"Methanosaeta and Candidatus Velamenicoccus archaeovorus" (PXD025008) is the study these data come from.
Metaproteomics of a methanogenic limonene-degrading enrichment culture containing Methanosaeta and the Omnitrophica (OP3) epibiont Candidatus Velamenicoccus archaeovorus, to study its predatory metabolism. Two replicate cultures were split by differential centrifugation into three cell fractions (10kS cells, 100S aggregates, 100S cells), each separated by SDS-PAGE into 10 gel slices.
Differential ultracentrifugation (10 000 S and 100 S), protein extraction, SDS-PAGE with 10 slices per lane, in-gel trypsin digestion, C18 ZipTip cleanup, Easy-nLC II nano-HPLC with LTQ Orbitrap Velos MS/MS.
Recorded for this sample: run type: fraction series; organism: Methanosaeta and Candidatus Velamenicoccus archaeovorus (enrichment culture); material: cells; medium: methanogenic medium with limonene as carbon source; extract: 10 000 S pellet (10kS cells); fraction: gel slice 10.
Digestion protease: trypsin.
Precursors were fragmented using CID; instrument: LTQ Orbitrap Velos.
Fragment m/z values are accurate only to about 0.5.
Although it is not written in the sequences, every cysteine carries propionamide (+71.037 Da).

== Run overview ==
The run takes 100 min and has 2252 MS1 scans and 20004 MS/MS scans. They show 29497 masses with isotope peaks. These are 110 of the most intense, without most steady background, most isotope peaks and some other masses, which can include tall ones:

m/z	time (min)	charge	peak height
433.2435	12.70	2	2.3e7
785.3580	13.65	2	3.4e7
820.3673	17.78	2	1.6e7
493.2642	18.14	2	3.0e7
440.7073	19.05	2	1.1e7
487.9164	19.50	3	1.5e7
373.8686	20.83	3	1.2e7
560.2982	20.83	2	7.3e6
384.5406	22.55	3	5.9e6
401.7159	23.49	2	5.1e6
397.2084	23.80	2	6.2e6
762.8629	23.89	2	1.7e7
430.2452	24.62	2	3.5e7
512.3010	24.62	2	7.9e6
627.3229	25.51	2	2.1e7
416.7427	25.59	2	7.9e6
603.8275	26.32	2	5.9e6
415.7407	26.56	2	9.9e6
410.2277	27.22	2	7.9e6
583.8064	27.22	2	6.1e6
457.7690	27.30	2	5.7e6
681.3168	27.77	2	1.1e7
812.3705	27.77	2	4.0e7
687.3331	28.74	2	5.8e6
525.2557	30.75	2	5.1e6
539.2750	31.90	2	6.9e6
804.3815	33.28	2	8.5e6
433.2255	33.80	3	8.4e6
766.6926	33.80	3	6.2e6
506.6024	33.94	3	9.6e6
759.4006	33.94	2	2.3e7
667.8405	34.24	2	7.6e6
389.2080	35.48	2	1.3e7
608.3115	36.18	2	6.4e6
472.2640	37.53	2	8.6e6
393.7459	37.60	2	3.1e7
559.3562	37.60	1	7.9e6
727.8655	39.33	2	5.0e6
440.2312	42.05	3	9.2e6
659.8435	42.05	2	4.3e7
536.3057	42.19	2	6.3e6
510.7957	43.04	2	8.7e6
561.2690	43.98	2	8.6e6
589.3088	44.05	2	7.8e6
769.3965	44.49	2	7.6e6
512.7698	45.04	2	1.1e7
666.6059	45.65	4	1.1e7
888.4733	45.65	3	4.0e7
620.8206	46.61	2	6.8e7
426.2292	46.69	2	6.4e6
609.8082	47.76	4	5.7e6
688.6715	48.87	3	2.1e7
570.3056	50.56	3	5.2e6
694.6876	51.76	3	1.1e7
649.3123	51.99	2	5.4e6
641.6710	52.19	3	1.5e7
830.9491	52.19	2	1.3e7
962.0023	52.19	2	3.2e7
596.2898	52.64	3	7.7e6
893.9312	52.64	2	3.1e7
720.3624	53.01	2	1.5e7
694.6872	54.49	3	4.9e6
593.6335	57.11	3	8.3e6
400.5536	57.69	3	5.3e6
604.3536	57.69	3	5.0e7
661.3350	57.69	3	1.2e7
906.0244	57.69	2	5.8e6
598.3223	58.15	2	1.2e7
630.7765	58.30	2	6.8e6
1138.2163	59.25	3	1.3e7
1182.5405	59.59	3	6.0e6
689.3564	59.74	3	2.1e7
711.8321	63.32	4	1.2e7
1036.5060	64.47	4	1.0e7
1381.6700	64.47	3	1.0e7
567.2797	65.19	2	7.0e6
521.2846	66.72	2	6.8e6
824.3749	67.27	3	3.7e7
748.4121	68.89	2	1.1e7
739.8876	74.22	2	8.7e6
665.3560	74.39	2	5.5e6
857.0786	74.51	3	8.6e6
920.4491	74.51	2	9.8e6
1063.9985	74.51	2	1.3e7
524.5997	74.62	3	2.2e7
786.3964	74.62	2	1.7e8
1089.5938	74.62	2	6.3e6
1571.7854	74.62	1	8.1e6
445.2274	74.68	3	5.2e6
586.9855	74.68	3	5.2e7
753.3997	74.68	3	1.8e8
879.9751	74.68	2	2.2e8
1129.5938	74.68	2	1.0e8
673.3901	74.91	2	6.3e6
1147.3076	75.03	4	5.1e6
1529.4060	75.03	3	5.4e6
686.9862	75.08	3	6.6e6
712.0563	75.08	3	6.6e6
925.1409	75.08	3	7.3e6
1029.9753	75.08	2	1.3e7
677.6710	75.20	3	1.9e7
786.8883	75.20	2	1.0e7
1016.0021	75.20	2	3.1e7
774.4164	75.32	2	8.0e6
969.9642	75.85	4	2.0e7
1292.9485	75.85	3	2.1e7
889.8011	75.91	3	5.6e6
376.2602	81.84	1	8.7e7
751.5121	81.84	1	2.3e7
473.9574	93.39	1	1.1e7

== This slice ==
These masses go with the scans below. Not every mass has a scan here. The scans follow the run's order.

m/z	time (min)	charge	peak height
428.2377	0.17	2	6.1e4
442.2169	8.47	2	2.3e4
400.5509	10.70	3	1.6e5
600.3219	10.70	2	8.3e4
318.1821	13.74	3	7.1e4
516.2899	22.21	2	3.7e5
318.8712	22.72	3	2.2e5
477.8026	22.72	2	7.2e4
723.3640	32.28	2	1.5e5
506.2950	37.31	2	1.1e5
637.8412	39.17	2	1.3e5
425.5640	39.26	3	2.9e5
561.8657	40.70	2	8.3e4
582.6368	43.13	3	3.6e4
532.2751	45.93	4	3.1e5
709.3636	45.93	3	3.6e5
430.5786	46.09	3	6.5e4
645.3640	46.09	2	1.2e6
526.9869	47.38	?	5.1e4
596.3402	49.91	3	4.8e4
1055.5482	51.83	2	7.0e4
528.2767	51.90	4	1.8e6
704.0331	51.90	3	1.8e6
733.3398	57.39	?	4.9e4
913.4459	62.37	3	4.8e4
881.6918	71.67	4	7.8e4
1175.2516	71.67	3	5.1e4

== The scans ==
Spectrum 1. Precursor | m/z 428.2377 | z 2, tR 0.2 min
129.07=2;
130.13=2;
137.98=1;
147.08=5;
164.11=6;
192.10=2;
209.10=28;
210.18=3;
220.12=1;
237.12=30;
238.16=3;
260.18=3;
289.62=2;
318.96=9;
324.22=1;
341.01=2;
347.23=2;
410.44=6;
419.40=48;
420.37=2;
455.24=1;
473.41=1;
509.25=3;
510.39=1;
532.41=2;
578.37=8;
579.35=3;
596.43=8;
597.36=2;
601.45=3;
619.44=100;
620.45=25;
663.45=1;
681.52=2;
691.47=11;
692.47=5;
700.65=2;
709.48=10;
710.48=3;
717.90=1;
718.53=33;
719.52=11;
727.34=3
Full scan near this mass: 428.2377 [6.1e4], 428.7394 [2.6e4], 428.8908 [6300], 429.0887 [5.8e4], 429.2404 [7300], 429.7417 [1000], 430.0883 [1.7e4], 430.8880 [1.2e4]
Possible identities:
- HVSNASIK 99%
Peak labels:
y1	147.08
a2	209.10
b2	237.12
y2	260.18
parent-H2O++	419.40
b5	509.25
b5 iso1	510.39
y5	532.41
b6-H2O	578.37
b6	596.43
b6 iso1	597.36
y6-H2O	601.45
y6	619.44
y6 iso1	620.45
b7-H2O	691.47
b7	709.48
b7 iso1	710.48
y7	718.53
y7 iso1	719.52

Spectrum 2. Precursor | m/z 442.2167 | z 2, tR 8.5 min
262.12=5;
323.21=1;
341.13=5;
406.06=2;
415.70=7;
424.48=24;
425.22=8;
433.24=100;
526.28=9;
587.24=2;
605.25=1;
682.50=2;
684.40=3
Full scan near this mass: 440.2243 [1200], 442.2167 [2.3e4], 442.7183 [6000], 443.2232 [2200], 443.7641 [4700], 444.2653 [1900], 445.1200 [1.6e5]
Possible identities:
- QAGTTYSR 99%
Peak labels:
y2	262.12
b4-NH3	341.13
y3	425.22
parent-H2O++	433.24
y4	526.28
b6-NH3	605.25
y6	684.40

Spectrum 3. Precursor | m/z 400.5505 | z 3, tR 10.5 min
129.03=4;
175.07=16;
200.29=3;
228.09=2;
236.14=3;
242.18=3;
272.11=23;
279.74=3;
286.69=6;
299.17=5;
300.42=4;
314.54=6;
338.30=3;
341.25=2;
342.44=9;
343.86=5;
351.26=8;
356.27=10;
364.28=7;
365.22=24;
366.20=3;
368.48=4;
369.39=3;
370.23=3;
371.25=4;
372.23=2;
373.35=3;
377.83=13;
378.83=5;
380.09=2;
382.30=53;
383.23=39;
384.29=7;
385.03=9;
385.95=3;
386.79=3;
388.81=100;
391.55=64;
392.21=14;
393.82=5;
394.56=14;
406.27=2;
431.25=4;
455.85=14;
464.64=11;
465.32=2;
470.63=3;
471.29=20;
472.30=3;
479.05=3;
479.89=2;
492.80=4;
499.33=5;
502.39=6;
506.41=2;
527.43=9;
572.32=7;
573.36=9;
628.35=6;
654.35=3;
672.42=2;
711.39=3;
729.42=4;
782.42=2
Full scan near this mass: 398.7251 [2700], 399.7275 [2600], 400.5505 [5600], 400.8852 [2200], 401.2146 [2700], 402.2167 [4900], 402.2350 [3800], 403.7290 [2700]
Possible identities:
- KLEQETAQPR 99%
Peak labels:
y1	175.07
b2	242.18
y2	272.11
y5++	286.69
y6++	351.26
b6-H2O++	356.27
b6++	365.22
b3	371.25
y3-H2O	382.30
parent-H2O+++	394.56
b8-H2O++	455.85
b8++	464.64
y4	471.29
y4 iso1	472.30
b4	499.33
y9-H2O++	527.43
y5	572.32
b5	628.35
b6-H2O	711.39
b6	729.42
b7-H2O	782.42

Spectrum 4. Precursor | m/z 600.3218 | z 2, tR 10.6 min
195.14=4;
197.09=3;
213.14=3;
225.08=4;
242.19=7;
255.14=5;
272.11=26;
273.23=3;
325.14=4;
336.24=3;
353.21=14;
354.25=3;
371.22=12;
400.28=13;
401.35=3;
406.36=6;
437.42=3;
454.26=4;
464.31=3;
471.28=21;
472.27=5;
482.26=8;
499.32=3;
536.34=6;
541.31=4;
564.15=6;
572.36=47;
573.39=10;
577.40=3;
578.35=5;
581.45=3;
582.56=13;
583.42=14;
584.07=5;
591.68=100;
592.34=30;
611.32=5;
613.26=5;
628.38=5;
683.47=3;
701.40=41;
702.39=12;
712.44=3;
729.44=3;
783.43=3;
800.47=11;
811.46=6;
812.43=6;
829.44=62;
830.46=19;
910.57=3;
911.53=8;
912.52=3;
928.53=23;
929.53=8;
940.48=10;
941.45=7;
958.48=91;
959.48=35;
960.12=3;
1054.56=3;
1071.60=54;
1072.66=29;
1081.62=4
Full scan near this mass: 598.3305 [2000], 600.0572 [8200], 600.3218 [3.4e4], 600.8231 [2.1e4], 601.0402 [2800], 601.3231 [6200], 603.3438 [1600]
The same neutral mass as scan 3, in a different charge state and at about the same time. The peaks in common include scan 3's b2, b3, b4, b5, b6, y2, y4 and y5.
Possible identities:
- KLEQETAQPR 99%
Peak labels:
b2	242.19
y2-NH3	255.14
y2	272.11
b3-H2O	353.21
b3	371.22
y3	400.28
y3 iso1	401.35
y4-NH3	454.26
y4	471.28
y4 iso1	472.27
b4-NH3	482.26
b4	499.32
y9++	536.34
y5	572.36
y5 iso1	573.39
parent-H2O++	591.68
b5-NH3	611.32
b5	628.38
y6-H2O	683.47
y6	701.40
y6 iso1	702.39
b6-NH3	712.44
b6	729.44
b7-NH3	783.43
b7	800.47
y7-H2O	811.46
y7-NH3	812.43
y7	829.44
y7 iso1	830.46
b8-H2O	910.57
b8-NH3	911.53
b8-NH3 iso1	912.52
b8	928.53
b8 iso1	929.53
y8-H2O	940.48
y8	958.48
y8 iso1	959.48
y9-NH3	1054.56
y9	1071.60
y9 iso1	1072.66

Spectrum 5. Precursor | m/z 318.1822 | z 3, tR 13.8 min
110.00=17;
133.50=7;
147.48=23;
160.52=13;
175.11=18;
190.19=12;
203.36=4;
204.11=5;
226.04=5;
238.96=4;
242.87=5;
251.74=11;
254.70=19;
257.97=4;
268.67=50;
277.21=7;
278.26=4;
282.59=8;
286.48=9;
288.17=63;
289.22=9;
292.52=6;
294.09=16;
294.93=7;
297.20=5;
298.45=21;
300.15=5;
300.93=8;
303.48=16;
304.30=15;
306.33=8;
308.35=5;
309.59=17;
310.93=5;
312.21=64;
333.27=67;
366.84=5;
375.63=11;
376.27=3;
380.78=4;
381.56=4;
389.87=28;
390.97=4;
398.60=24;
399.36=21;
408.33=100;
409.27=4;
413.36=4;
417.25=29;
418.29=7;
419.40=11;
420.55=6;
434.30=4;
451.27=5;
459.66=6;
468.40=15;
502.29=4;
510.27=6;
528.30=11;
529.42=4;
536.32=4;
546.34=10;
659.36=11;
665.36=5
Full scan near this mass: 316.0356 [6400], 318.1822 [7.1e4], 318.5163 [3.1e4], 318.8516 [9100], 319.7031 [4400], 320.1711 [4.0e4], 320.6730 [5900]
Possible identities:
- HRIEELR 99%
Peak labels:
immonium H	110.00
b2++	147.48
y1	175.11
b4++	268.67
y2	288.17
b2	294.09
parent-H2O+++	312.21
b5++	333.27
b6++	389.87
y6++	408.33
y3	417.25
y3 iso1	418.29
y4-H2O	528.30
y4-H2O iso1	529.42
b4	536.32
y4	546.34
y5	659.36
b5	665.36

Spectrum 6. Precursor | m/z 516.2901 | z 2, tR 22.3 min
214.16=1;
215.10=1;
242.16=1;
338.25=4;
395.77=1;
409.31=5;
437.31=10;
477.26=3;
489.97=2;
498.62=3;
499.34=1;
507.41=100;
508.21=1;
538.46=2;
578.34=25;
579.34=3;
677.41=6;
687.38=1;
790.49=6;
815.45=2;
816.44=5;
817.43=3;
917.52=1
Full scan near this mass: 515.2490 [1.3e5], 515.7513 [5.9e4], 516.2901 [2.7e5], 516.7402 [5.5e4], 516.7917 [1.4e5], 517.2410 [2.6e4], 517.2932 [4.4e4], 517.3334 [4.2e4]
Possible identities:
- QILVTTNDK 99%
Peak labels:
a2	214.16
b2	242.16
b3-NH3	338.25
b4-NH3	437.31
y4	477.26
parent-H2O++	507.41
y5	578.34
y5 iso1	579.34
y6	677.41
y7	790.49

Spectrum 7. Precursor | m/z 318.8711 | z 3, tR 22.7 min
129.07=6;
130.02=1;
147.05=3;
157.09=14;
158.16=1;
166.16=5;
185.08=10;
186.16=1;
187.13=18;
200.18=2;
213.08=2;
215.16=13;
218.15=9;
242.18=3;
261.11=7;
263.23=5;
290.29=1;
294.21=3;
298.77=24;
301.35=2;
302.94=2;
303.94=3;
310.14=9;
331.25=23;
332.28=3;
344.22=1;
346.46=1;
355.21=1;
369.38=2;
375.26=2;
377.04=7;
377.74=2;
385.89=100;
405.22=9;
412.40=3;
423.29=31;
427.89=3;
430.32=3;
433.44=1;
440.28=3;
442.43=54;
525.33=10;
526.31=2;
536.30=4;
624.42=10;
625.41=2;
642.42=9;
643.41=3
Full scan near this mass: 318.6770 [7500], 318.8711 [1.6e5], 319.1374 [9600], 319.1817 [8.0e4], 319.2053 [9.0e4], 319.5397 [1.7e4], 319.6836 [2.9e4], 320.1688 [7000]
Possible identities:
- ALKPDVLAK 99%
Peak labels:
y1	147.05
b3++ or a2	157.09
y3++	166.16
b2	185.08
y2	218.15
b5++	263.23
y3	331.25
b7++	369.38
y7++	385.89
b8++	405.22
y4	430.32
y8++	442.43
b5	525.33
b5 iso1	526.31
b6	624.42
y6	642.42
y6 iso1	643.41

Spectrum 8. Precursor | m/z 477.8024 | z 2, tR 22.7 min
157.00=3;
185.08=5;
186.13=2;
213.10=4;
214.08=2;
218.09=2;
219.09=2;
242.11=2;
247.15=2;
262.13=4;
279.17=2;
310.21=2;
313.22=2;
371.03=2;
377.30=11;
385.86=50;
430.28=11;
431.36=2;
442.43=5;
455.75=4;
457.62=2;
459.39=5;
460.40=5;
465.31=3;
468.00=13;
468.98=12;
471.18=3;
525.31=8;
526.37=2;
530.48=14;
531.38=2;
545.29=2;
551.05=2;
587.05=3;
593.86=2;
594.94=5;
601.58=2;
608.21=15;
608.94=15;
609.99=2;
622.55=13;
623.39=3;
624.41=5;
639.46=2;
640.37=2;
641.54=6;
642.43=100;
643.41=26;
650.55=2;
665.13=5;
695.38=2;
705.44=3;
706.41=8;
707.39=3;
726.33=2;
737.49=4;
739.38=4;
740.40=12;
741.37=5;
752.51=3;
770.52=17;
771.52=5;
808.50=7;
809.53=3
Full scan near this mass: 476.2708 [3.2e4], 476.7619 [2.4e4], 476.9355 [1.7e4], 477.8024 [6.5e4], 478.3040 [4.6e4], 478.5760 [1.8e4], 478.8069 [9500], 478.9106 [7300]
Same neutral mass as scan 7, at another charge and at about the same time. Shared peaks include that scan's b2, b5, y4, y6 and y7++.
Possible identities:
- ALKPDVLAK 99%
Peak labels:
b2	185.08
y7++	385.86
y4	430.28
y4 iso1	431.36
b5	525.31
b5 iso1	526.37
y5	545.29
y6	642.43
y6 iso1	643.41
b7	737.49
y7-H2O	752.51
y7	770.52
y7 iso1	771.52
b8	808.50
b8 iso1	809.53

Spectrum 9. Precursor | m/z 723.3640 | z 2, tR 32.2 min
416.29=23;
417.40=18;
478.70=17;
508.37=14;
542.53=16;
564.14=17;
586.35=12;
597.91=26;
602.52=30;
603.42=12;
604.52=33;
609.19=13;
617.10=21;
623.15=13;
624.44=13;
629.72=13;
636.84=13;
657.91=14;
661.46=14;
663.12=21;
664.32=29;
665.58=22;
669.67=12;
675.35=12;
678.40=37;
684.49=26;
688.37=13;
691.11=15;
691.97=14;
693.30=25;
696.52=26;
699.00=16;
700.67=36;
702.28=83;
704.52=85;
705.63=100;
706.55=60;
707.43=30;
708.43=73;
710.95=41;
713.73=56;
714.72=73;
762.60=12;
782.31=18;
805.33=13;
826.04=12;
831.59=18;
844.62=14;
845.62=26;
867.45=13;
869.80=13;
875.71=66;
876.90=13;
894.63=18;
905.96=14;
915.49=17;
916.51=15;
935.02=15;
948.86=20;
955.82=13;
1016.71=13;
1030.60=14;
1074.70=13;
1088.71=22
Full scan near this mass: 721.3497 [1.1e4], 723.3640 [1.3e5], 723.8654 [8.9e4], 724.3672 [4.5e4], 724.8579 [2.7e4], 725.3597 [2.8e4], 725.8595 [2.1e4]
Possible identities: none found

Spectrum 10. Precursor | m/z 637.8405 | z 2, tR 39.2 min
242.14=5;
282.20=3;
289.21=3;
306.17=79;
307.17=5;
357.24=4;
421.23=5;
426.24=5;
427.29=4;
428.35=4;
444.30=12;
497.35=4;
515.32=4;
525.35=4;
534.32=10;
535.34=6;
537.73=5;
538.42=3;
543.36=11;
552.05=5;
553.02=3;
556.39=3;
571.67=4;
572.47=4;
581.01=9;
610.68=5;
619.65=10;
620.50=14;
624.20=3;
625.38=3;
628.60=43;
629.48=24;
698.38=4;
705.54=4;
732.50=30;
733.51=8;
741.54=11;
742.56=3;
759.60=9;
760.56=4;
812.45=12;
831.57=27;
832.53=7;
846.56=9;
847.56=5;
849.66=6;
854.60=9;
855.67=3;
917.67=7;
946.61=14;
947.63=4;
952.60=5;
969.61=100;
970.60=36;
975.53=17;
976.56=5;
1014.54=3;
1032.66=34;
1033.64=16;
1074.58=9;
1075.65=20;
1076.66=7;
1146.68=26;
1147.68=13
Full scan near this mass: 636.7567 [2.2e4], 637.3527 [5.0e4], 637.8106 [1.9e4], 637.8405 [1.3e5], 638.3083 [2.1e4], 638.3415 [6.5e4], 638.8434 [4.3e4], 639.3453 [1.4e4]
Possible identities:
- KAEDVVVLDMR 99%
Peak labels:
y2-NH3	289.21
y2	306.17
y3	421.23
b4-H2O	426.24
b4	444.30
a5	515.32
b5-H2O	525.35
y4	534.32
y9++	538.42
b5	543.36
b6-NH3	625.38
parent-H2O++	628.60
y6	732.50
y6 iso1	733.51
b7	741.54
b7 iso1	742.56
y7	831.57
y7 iso1	832.53
b8	854.60
b8 iso1	855.67
y8	946.61
y8 iso1	947.63
b9-NH3	952.60
b9	969.61
b9 iso1	970.60
y9	1075.65
y9 iso1	1076.66
y10	1146.68
y10 iso1	1147.68

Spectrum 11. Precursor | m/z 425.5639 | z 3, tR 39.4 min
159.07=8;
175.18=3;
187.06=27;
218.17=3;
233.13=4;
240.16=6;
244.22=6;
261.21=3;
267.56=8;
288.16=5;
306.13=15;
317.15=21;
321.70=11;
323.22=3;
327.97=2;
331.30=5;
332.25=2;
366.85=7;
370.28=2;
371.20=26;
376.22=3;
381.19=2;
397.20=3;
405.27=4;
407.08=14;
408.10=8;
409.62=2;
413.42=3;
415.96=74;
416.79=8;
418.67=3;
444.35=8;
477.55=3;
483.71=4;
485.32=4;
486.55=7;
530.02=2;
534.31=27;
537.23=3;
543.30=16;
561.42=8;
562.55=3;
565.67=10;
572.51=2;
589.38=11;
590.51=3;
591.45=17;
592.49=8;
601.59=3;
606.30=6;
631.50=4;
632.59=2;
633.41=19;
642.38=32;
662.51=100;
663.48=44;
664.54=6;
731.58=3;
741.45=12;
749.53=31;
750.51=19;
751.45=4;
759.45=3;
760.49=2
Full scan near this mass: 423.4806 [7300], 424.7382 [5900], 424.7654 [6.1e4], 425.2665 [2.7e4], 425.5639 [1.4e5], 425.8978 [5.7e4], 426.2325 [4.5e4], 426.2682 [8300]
The same neutral mass as scan 10, at another charge and at about the same time. The peaks in common include scan 10's b4, b5, b7, y2 and y4.
Possible identities:
- KAEDVVVLDMR 99%
Peak labels:
y1	175.18
y2-H2O	288.16
y2	306.13
y5++	317.15
b6++	321.70
y6++	366.85
b7++	371.20
y7++	415.96
b4	444.35
b9++	485.32
y4	534.31
b5	543.30
y5	633.41
b6	642.38
b7	741.45

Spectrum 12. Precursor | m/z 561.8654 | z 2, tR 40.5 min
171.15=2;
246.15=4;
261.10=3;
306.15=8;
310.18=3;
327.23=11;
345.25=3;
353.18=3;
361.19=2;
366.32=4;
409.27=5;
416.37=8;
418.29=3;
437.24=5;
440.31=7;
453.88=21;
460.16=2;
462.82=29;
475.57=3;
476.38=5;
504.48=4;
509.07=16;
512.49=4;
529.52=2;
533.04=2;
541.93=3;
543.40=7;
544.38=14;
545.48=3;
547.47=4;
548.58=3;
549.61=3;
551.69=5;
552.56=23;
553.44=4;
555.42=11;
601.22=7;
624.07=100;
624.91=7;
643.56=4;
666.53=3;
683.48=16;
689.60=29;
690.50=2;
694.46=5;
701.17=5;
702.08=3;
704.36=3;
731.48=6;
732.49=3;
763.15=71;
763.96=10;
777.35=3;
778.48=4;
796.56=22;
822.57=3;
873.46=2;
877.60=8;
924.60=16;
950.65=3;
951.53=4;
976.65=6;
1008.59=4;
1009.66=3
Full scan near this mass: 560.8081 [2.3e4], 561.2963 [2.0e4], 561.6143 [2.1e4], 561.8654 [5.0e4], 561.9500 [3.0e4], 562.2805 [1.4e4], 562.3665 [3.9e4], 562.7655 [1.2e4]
Possible identities:
- VVQLQPIVVK 99%
Peak labels:
a2	171.15
y2	246.15
b3-NH3	310.18
b3	327.23
y3	345.25
y8++	462.82
y5	555.42
y6-NH3	666.53
y6	683.48
b7	778.48
y7	796.56
b8	877.60
y8	924.60
b9	976.65

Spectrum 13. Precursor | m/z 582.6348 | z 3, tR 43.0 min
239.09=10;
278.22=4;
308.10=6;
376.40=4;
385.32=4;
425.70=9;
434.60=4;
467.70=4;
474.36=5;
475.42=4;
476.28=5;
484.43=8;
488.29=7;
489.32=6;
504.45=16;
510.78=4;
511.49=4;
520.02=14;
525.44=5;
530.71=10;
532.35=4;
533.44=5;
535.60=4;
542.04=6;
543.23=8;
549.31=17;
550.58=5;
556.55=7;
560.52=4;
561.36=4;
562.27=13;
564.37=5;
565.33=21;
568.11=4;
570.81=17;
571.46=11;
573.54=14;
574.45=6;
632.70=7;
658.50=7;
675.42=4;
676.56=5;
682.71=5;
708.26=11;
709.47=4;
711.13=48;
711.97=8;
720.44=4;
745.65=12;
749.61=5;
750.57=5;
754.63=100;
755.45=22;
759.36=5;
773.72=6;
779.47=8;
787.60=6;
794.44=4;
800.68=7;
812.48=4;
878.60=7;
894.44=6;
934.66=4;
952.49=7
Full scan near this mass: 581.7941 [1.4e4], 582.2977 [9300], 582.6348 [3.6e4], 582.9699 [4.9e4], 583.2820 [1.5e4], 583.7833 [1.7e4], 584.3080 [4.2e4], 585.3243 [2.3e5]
Possible identities:
- THSGVAAGMFEALAQKK 90%
Peak labels:
b2	239.09
b3-H2O	308.10
y9++	533.44
y16+++	549.31
y10++	562.27
b12-H2O++	571.46
y6	658.50
y14++	711.13
y15-H2O++	745.65
y15++	754.63
y7	787.60
b9	812.48
y8	934.66

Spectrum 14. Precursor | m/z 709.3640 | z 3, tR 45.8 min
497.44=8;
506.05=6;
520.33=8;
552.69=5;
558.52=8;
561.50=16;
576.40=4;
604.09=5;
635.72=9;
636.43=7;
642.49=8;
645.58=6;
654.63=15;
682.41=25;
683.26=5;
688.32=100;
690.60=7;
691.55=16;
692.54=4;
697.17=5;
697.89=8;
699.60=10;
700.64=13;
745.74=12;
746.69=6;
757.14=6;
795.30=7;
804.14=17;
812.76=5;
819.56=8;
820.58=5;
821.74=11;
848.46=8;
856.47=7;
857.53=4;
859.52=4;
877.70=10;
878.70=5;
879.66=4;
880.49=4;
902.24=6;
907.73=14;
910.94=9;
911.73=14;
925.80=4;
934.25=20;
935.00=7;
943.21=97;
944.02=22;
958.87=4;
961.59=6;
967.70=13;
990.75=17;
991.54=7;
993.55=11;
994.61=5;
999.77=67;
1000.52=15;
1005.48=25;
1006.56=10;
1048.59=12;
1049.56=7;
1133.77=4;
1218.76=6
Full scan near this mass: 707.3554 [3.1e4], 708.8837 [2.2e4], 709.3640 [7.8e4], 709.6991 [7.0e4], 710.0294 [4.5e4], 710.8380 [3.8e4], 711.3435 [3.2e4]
Possible identities:
- KIAGDELEHQGELADM[Oxidation]IIK 99%
Peak labels:
b9++	497.44
y4	520.33
b10++	561.50
y11++	635.72
b12++	654.63
y6-H2O	688.32
y12-H2O++	691.55
y12++	700.64
y13++	757.14
b15++	804.14
y7	819.56
y7 iso1	820.58
y14++	821.74
b8	856.47
b8 iso1	857.53
b16++	877.70
y16++	907.73
b17++ or y17-H2O++	934.25
y17++	943.21
b18++ or y18-H2O++	990.75
b9	993.55
b9 iso1	994.61
y18++	999.77
y9	1005.48
y9 iso1	1006.56
y10	1133.77

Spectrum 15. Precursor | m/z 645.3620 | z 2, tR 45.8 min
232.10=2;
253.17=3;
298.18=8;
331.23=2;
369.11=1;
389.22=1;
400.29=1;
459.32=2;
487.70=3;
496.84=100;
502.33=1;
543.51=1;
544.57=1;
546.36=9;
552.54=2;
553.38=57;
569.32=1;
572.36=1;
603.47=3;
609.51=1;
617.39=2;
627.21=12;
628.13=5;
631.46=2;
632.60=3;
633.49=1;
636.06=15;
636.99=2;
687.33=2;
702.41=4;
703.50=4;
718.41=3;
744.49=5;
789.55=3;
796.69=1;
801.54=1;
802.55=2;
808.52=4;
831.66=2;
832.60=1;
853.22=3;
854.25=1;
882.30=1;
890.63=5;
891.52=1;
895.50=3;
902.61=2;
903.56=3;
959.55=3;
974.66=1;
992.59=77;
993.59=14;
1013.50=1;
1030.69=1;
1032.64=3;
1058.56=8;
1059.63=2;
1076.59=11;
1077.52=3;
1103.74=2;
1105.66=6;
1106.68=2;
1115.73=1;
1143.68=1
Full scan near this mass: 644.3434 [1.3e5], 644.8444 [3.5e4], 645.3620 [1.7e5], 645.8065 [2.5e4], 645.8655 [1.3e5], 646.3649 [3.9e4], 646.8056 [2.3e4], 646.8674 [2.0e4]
Possible identities:
- AILPSYVSQVGR 99%
Peak labels:
b3	298.18
y3	331.23
y4	459.32
y9++	496.84
y5	546.36
y10++	553.38
parent-H2O++	636.06
b7	744.49
y7	808.52
b8	831.66
b8 iso1	832.60
y8	895.50
b9	959.55
y9	992.59
y9 iso1	993.59
b10	1058.56
b10 iso1	1059.63
y10	1105.66
y10 iso1	1106.68

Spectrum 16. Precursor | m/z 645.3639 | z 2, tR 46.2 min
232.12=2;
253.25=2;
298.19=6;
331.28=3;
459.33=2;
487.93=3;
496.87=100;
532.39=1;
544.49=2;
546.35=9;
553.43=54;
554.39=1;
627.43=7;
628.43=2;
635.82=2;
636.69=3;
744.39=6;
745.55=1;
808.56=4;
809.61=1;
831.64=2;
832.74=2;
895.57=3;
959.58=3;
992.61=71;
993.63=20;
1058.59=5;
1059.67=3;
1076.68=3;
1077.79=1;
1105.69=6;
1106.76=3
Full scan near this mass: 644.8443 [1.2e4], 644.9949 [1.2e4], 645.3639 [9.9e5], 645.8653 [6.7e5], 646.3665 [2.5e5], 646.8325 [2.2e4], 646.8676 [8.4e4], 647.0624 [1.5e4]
Same precursor as scan 15 and at about the same time. Shared peaks include scan 15's y4, y5, y7, y8, y9, y9++, y10 and y10++.
Possible identities:
- AILPSYVSQVGR 99%
Peak labels:
y2	232.12
b3	298.19
y3	331.28
y4	459.33
y9-H2O++	487.93
y9++	496.87
y5	546.35
y10++	553.43
b7	744.39
b7 iso1	745.55
y7	808.56
y7 iso1	809.61
b8	831.64
y8	895.57
b9	959.58
y9	992.61
y9 iso1	993.63
b10	1058.59
b10 iso1	1059.67
y10	1105.69
y10 iso1	1106.76

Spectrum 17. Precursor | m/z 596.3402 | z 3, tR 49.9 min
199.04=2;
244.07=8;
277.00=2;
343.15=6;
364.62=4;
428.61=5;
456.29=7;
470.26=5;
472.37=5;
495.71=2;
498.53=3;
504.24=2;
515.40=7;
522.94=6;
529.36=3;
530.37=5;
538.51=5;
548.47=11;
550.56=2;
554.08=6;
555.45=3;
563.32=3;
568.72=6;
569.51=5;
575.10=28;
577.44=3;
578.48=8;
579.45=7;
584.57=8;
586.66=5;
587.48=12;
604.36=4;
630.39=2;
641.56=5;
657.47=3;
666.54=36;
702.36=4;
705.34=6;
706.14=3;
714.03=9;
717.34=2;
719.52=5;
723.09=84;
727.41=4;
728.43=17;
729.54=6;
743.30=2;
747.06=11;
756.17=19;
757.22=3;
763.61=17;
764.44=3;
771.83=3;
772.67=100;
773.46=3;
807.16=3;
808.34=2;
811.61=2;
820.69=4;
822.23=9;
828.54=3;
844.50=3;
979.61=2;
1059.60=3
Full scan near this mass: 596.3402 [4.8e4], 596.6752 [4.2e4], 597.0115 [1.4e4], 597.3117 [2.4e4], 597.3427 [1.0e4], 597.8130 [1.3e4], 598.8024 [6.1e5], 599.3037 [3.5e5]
Possible identities:
- SGVVICLTSKPETILR 99%
Peak labels:
b3	244.07
b4	343.15
b5	456.29
y8++	472.37
y9++	522.94
b10++	530.37
y14+++	548.47
b6	630.39
y11++	666.54
y12-H2O++	714.03
y12++	723.09
y6	728.43
y6 iso1	729.54
b7	743.30
y13-H2O++	763.61
y13++	772.67
y14++	822.23
b8	844.50
b10	1059.60

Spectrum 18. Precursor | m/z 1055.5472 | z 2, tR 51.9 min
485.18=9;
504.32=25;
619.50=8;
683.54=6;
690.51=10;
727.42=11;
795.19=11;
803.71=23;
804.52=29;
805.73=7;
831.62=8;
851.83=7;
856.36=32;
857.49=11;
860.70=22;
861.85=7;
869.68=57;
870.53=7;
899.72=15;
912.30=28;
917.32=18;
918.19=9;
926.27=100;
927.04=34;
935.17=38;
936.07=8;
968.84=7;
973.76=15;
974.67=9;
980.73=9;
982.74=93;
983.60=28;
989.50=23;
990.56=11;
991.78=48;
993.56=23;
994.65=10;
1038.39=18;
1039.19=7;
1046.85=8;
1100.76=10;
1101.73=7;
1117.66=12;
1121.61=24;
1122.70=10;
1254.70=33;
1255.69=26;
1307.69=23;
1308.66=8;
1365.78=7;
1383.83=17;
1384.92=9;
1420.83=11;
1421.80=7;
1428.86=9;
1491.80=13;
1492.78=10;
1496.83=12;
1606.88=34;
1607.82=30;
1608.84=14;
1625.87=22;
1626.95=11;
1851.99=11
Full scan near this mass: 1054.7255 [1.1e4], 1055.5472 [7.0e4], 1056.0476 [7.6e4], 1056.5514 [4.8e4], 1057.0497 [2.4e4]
Relative to scan 14, the neutral mass is about 15.99 Da lighter. Shared peaks include that scan's b8 and b9. Shifted by that mass, divided by the ion's charge: scan 14's b16++ to 869.68, y4 to 504.32, y9 to 989.50, y10 to 1117.66, y16++ to 899.72.
Possible identities:
- KIAGDELEHQGELADMIIK 99%
Peak labels:
b5	485.18
y4	504.32
y5	619.50
y12-H2O++	683.54
y6	690.51
b7	727.42
b8	856.36
b8 iso1	857.49
b16++	869.68
y16++	899.72
b17++ or y17-H2O++	926.27
y17++	935.17
b18++ or y18-H2O++	982.74
y9	989.50
y9 iso1	990.56
y18++	991.78
b9	993.56
b9 iso1	994.65
parent-H2O++	1046.85
y10	1117.66
b10	1121.61
b10 iso1	1122.70
y11	1254.70
y11 iso1	1255.69
b12	1307.69
b12 iso1	1308.66
y12-H2O	1365.78
y12	1383.83
y12 iso1	1384.92
b13	1420.83
b13 iso1	1421.80
b14	1491.80
b14 iso1	1492.78
y13	1496.83
b15	1606.88
y14	1625.87
y14 iso1	1626.95
y17-NH3	1851.99

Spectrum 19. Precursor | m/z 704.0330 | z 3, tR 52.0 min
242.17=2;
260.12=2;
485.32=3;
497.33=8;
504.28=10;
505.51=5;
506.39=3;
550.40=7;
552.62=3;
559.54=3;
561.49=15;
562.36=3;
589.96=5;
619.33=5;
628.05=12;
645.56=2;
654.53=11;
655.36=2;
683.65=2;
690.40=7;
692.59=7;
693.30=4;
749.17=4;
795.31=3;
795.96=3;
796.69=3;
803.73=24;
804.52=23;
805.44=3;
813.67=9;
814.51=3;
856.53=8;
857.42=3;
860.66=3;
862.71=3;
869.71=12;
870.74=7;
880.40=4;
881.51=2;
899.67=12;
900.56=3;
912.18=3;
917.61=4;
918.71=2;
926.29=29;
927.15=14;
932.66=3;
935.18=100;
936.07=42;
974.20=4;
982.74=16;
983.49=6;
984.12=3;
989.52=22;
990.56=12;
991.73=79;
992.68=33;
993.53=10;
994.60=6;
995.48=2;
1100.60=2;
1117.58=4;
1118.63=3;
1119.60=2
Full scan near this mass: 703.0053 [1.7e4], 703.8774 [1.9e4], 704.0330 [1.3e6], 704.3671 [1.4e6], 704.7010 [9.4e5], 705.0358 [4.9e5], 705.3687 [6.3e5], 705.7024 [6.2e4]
The same neutral mass as scan 18, at another charge and at about the same time. Recurring here: that scan's y4, y5, y6, y9, y10, y16++, y17++ and y18++.
Possible identities:
- KIAGDELEHQGELADMIIK 99%
Peak labels:
y2	260.12
b5	485.32
b9++	497.33
y4	504.28
y10++	559.54
b10++	561.49
b11++	589.96
y5	619.33
y11++	628.05
b12++	654.53
y6	690.40
y12++	692.59
y14++	813.67
b8	856.53
b8 iso1	857.42
b16++	869.71
y16++	899.67
b17++ or y17-H2O++	926.29
y8	932.66
y17++	935.18
b18++ or y18-H2O++	982.74
y9	989.52
y9 iso1	990.56
y18++	991.73
y10-NH3	1100.60
y10	1117.58
y10 iso1	1118.63

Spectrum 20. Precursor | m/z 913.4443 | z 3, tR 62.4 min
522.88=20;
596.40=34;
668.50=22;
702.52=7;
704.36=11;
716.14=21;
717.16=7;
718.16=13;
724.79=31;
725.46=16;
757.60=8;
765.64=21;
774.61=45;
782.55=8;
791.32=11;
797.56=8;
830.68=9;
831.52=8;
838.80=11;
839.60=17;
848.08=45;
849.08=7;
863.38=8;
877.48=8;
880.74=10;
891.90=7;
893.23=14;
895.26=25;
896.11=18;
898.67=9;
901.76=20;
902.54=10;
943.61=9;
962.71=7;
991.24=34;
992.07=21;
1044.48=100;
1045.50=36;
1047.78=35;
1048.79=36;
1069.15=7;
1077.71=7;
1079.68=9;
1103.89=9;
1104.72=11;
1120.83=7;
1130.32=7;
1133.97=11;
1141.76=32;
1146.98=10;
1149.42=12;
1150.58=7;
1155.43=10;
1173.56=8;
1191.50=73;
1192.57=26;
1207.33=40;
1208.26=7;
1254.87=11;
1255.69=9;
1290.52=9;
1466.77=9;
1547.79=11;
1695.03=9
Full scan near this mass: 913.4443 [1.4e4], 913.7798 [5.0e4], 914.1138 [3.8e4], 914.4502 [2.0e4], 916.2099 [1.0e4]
Possible identities:
- DLNTKEEITYQLVFPDQADASQGR 99%
Peak labels:
b9++ or y10++	522.88
y11++	596.40
b11++	668.50
y13++	702.52
y7	704.36
b12++	724.79
b13++	774.61
y15++ or b14++	848.08
y16++	898.67
b8	943.61
y10 or b9	1044.48
b20++	1146.98
y11-H2O	1173.56
y11	1191.50
y11 iso1	1192.57
b10	1207.33
b10 iso1	1208.26
y12	1290.52
b13	1547.79
b14 or y15	1695.03

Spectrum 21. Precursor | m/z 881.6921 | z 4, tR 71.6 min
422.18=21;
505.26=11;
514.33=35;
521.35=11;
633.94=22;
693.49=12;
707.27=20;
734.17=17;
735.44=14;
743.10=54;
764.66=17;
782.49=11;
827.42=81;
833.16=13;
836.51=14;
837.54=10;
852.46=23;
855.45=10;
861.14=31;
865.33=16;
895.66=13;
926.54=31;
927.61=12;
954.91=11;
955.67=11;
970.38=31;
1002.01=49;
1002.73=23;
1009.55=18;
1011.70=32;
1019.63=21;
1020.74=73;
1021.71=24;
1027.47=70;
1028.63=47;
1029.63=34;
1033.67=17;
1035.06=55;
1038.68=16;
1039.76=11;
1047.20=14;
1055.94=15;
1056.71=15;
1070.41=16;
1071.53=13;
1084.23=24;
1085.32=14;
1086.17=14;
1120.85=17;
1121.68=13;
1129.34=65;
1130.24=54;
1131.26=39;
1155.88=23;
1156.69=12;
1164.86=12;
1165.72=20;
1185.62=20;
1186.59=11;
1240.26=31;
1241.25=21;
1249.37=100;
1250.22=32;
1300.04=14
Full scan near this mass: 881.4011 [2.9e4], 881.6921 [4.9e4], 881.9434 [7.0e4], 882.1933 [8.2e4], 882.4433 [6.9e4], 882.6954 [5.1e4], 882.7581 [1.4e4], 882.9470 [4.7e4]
Possible identities:
- AGGHSFGGVGVTPAAFAPQATAITTANTGMNFVFQK 90%
Peak labels:
y3	422.18
b12++	514.33
y4	521.35
b15++	633.94
b16++	707.27
b17++	743.10
y6	782.49
b10	827.42
b19++	855.45
b11	926.54
b11 iso1	927.61
y8	970.38
b12-H2O	1009.55
y19++	1020.74
b12	1027.47
b12 iso1	1028.63
b23++	1033.67
y20++	1055.94
b24++	1084.23
y21++	1129.34
y10	1185.62
y10 iso1	1186.59
y24++	1249.37
y25++	1300.04

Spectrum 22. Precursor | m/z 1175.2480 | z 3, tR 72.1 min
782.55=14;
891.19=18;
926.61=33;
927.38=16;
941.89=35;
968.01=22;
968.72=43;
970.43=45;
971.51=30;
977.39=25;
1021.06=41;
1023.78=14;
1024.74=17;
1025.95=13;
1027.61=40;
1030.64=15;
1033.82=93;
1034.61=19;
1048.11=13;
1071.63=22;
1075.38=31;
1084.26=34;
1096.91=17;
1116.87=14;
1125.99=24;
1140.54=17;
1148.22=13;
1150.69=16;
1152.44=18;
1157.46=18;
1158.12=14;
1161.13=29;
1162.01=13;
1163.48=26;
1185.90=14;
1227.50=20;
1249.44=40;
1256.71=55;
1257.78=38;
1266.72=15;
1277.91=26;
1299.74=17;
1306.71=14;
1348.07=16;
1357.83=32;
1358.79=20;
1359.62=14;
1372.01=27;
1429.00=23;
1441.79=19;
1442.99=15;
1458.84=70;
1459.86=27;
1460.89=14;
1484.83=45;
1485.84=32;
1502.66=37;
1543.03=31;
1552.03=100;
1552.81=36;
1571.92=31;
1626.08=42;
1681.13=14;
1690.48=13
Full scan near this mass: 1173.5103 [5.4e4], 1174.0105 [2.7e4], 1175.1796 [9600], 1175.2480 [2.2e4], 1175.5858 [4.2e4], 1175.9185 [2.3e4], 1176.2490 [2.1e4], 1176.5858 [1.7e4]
The same neutral mass as scan 21, at another charge and at about the same time. Recurring here: scan 21's b11, b12, b23++, b24++, y6, y8, y24++ and y25++.
Possible identities:
- AGGHSFGGVGVTPAAFAPQATAITTANTGMNFVFQK 99%
Peak labels:
y6	782.55
b20++	891.19
b11	926.61
b21++	941.89
y8	970.43
y8 iso1	971.51
b22++	977.39
b23-H2O++	1024.74
b12	1027.61
b23++	1033.82
y9	1071.63
b24++	1084.26
b27++	1227.50
y24++	1249.44
y11	1256.71
y11 iso1	1257.78
b15	1266.72
b28++	1277.91
y25++	1299.74
y12	1357.83
y12 iso1	1358.79
b30++	1372.01
b31++	1429.00
y13-NH3	1441.79
y13	1458.84
y13 iso1	1459.86
b17	1484.83
b17 iso1	1485.84
b32++	1502.66
b33-H2O++	1543.03
b33++	1552.03
y14	1571.92

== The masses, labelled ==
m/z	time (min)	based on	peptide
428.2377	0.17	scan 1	HVSNASIK
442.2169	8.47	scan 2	QAGTTYSR
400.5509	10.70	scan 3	KLEQETAQPR
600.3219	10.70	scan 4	KLEQETAQPR
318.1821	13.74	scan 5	HRIEELR
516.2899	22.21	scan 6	QILVTTNDK
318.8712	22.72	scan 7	ALKPDVLAK
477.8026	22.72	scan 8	ALKPDVLAK
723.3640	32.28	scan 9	no label
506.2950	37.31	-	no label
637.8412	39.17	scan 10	KAEDVVVLDMR
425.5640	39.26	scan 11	KAEDVVVLDMR
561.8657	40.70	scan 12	VVQLQPIVVK
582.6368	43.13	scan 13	THSGVAAGMFEALAQKK
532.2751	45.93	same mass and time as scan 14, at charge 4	KIAGDELEHQGELADM[Oxidation]IIK
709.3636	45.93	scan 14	KIAGDELEHQGELADM[Oxidation]IIK
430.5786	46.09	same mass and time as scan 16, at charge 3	AILPSYVSQVGR
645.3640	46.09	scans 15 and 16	AILPSYVSQVGR
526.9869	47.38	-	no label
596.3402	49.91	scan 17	SGVVICLTSKPETILR
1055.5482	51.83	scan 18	KIAGDELEHQGELADMIIK
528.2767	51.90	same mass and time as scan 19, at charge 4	KIAGDELEHQGELADMIIK
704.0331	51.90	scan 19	KIAGDELEHQGELADMIIK
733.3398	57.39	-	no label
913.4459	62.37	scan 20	DLNTKEEITYQLVFPDQADASQGR
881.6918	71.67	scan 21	AGGHSFGGVGVTPAAFAPQATAITTANTGMNFVFQK
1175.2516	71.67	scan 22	AGGHSFGGVGVTPAAFAPQATAITTANTGMNFVFQK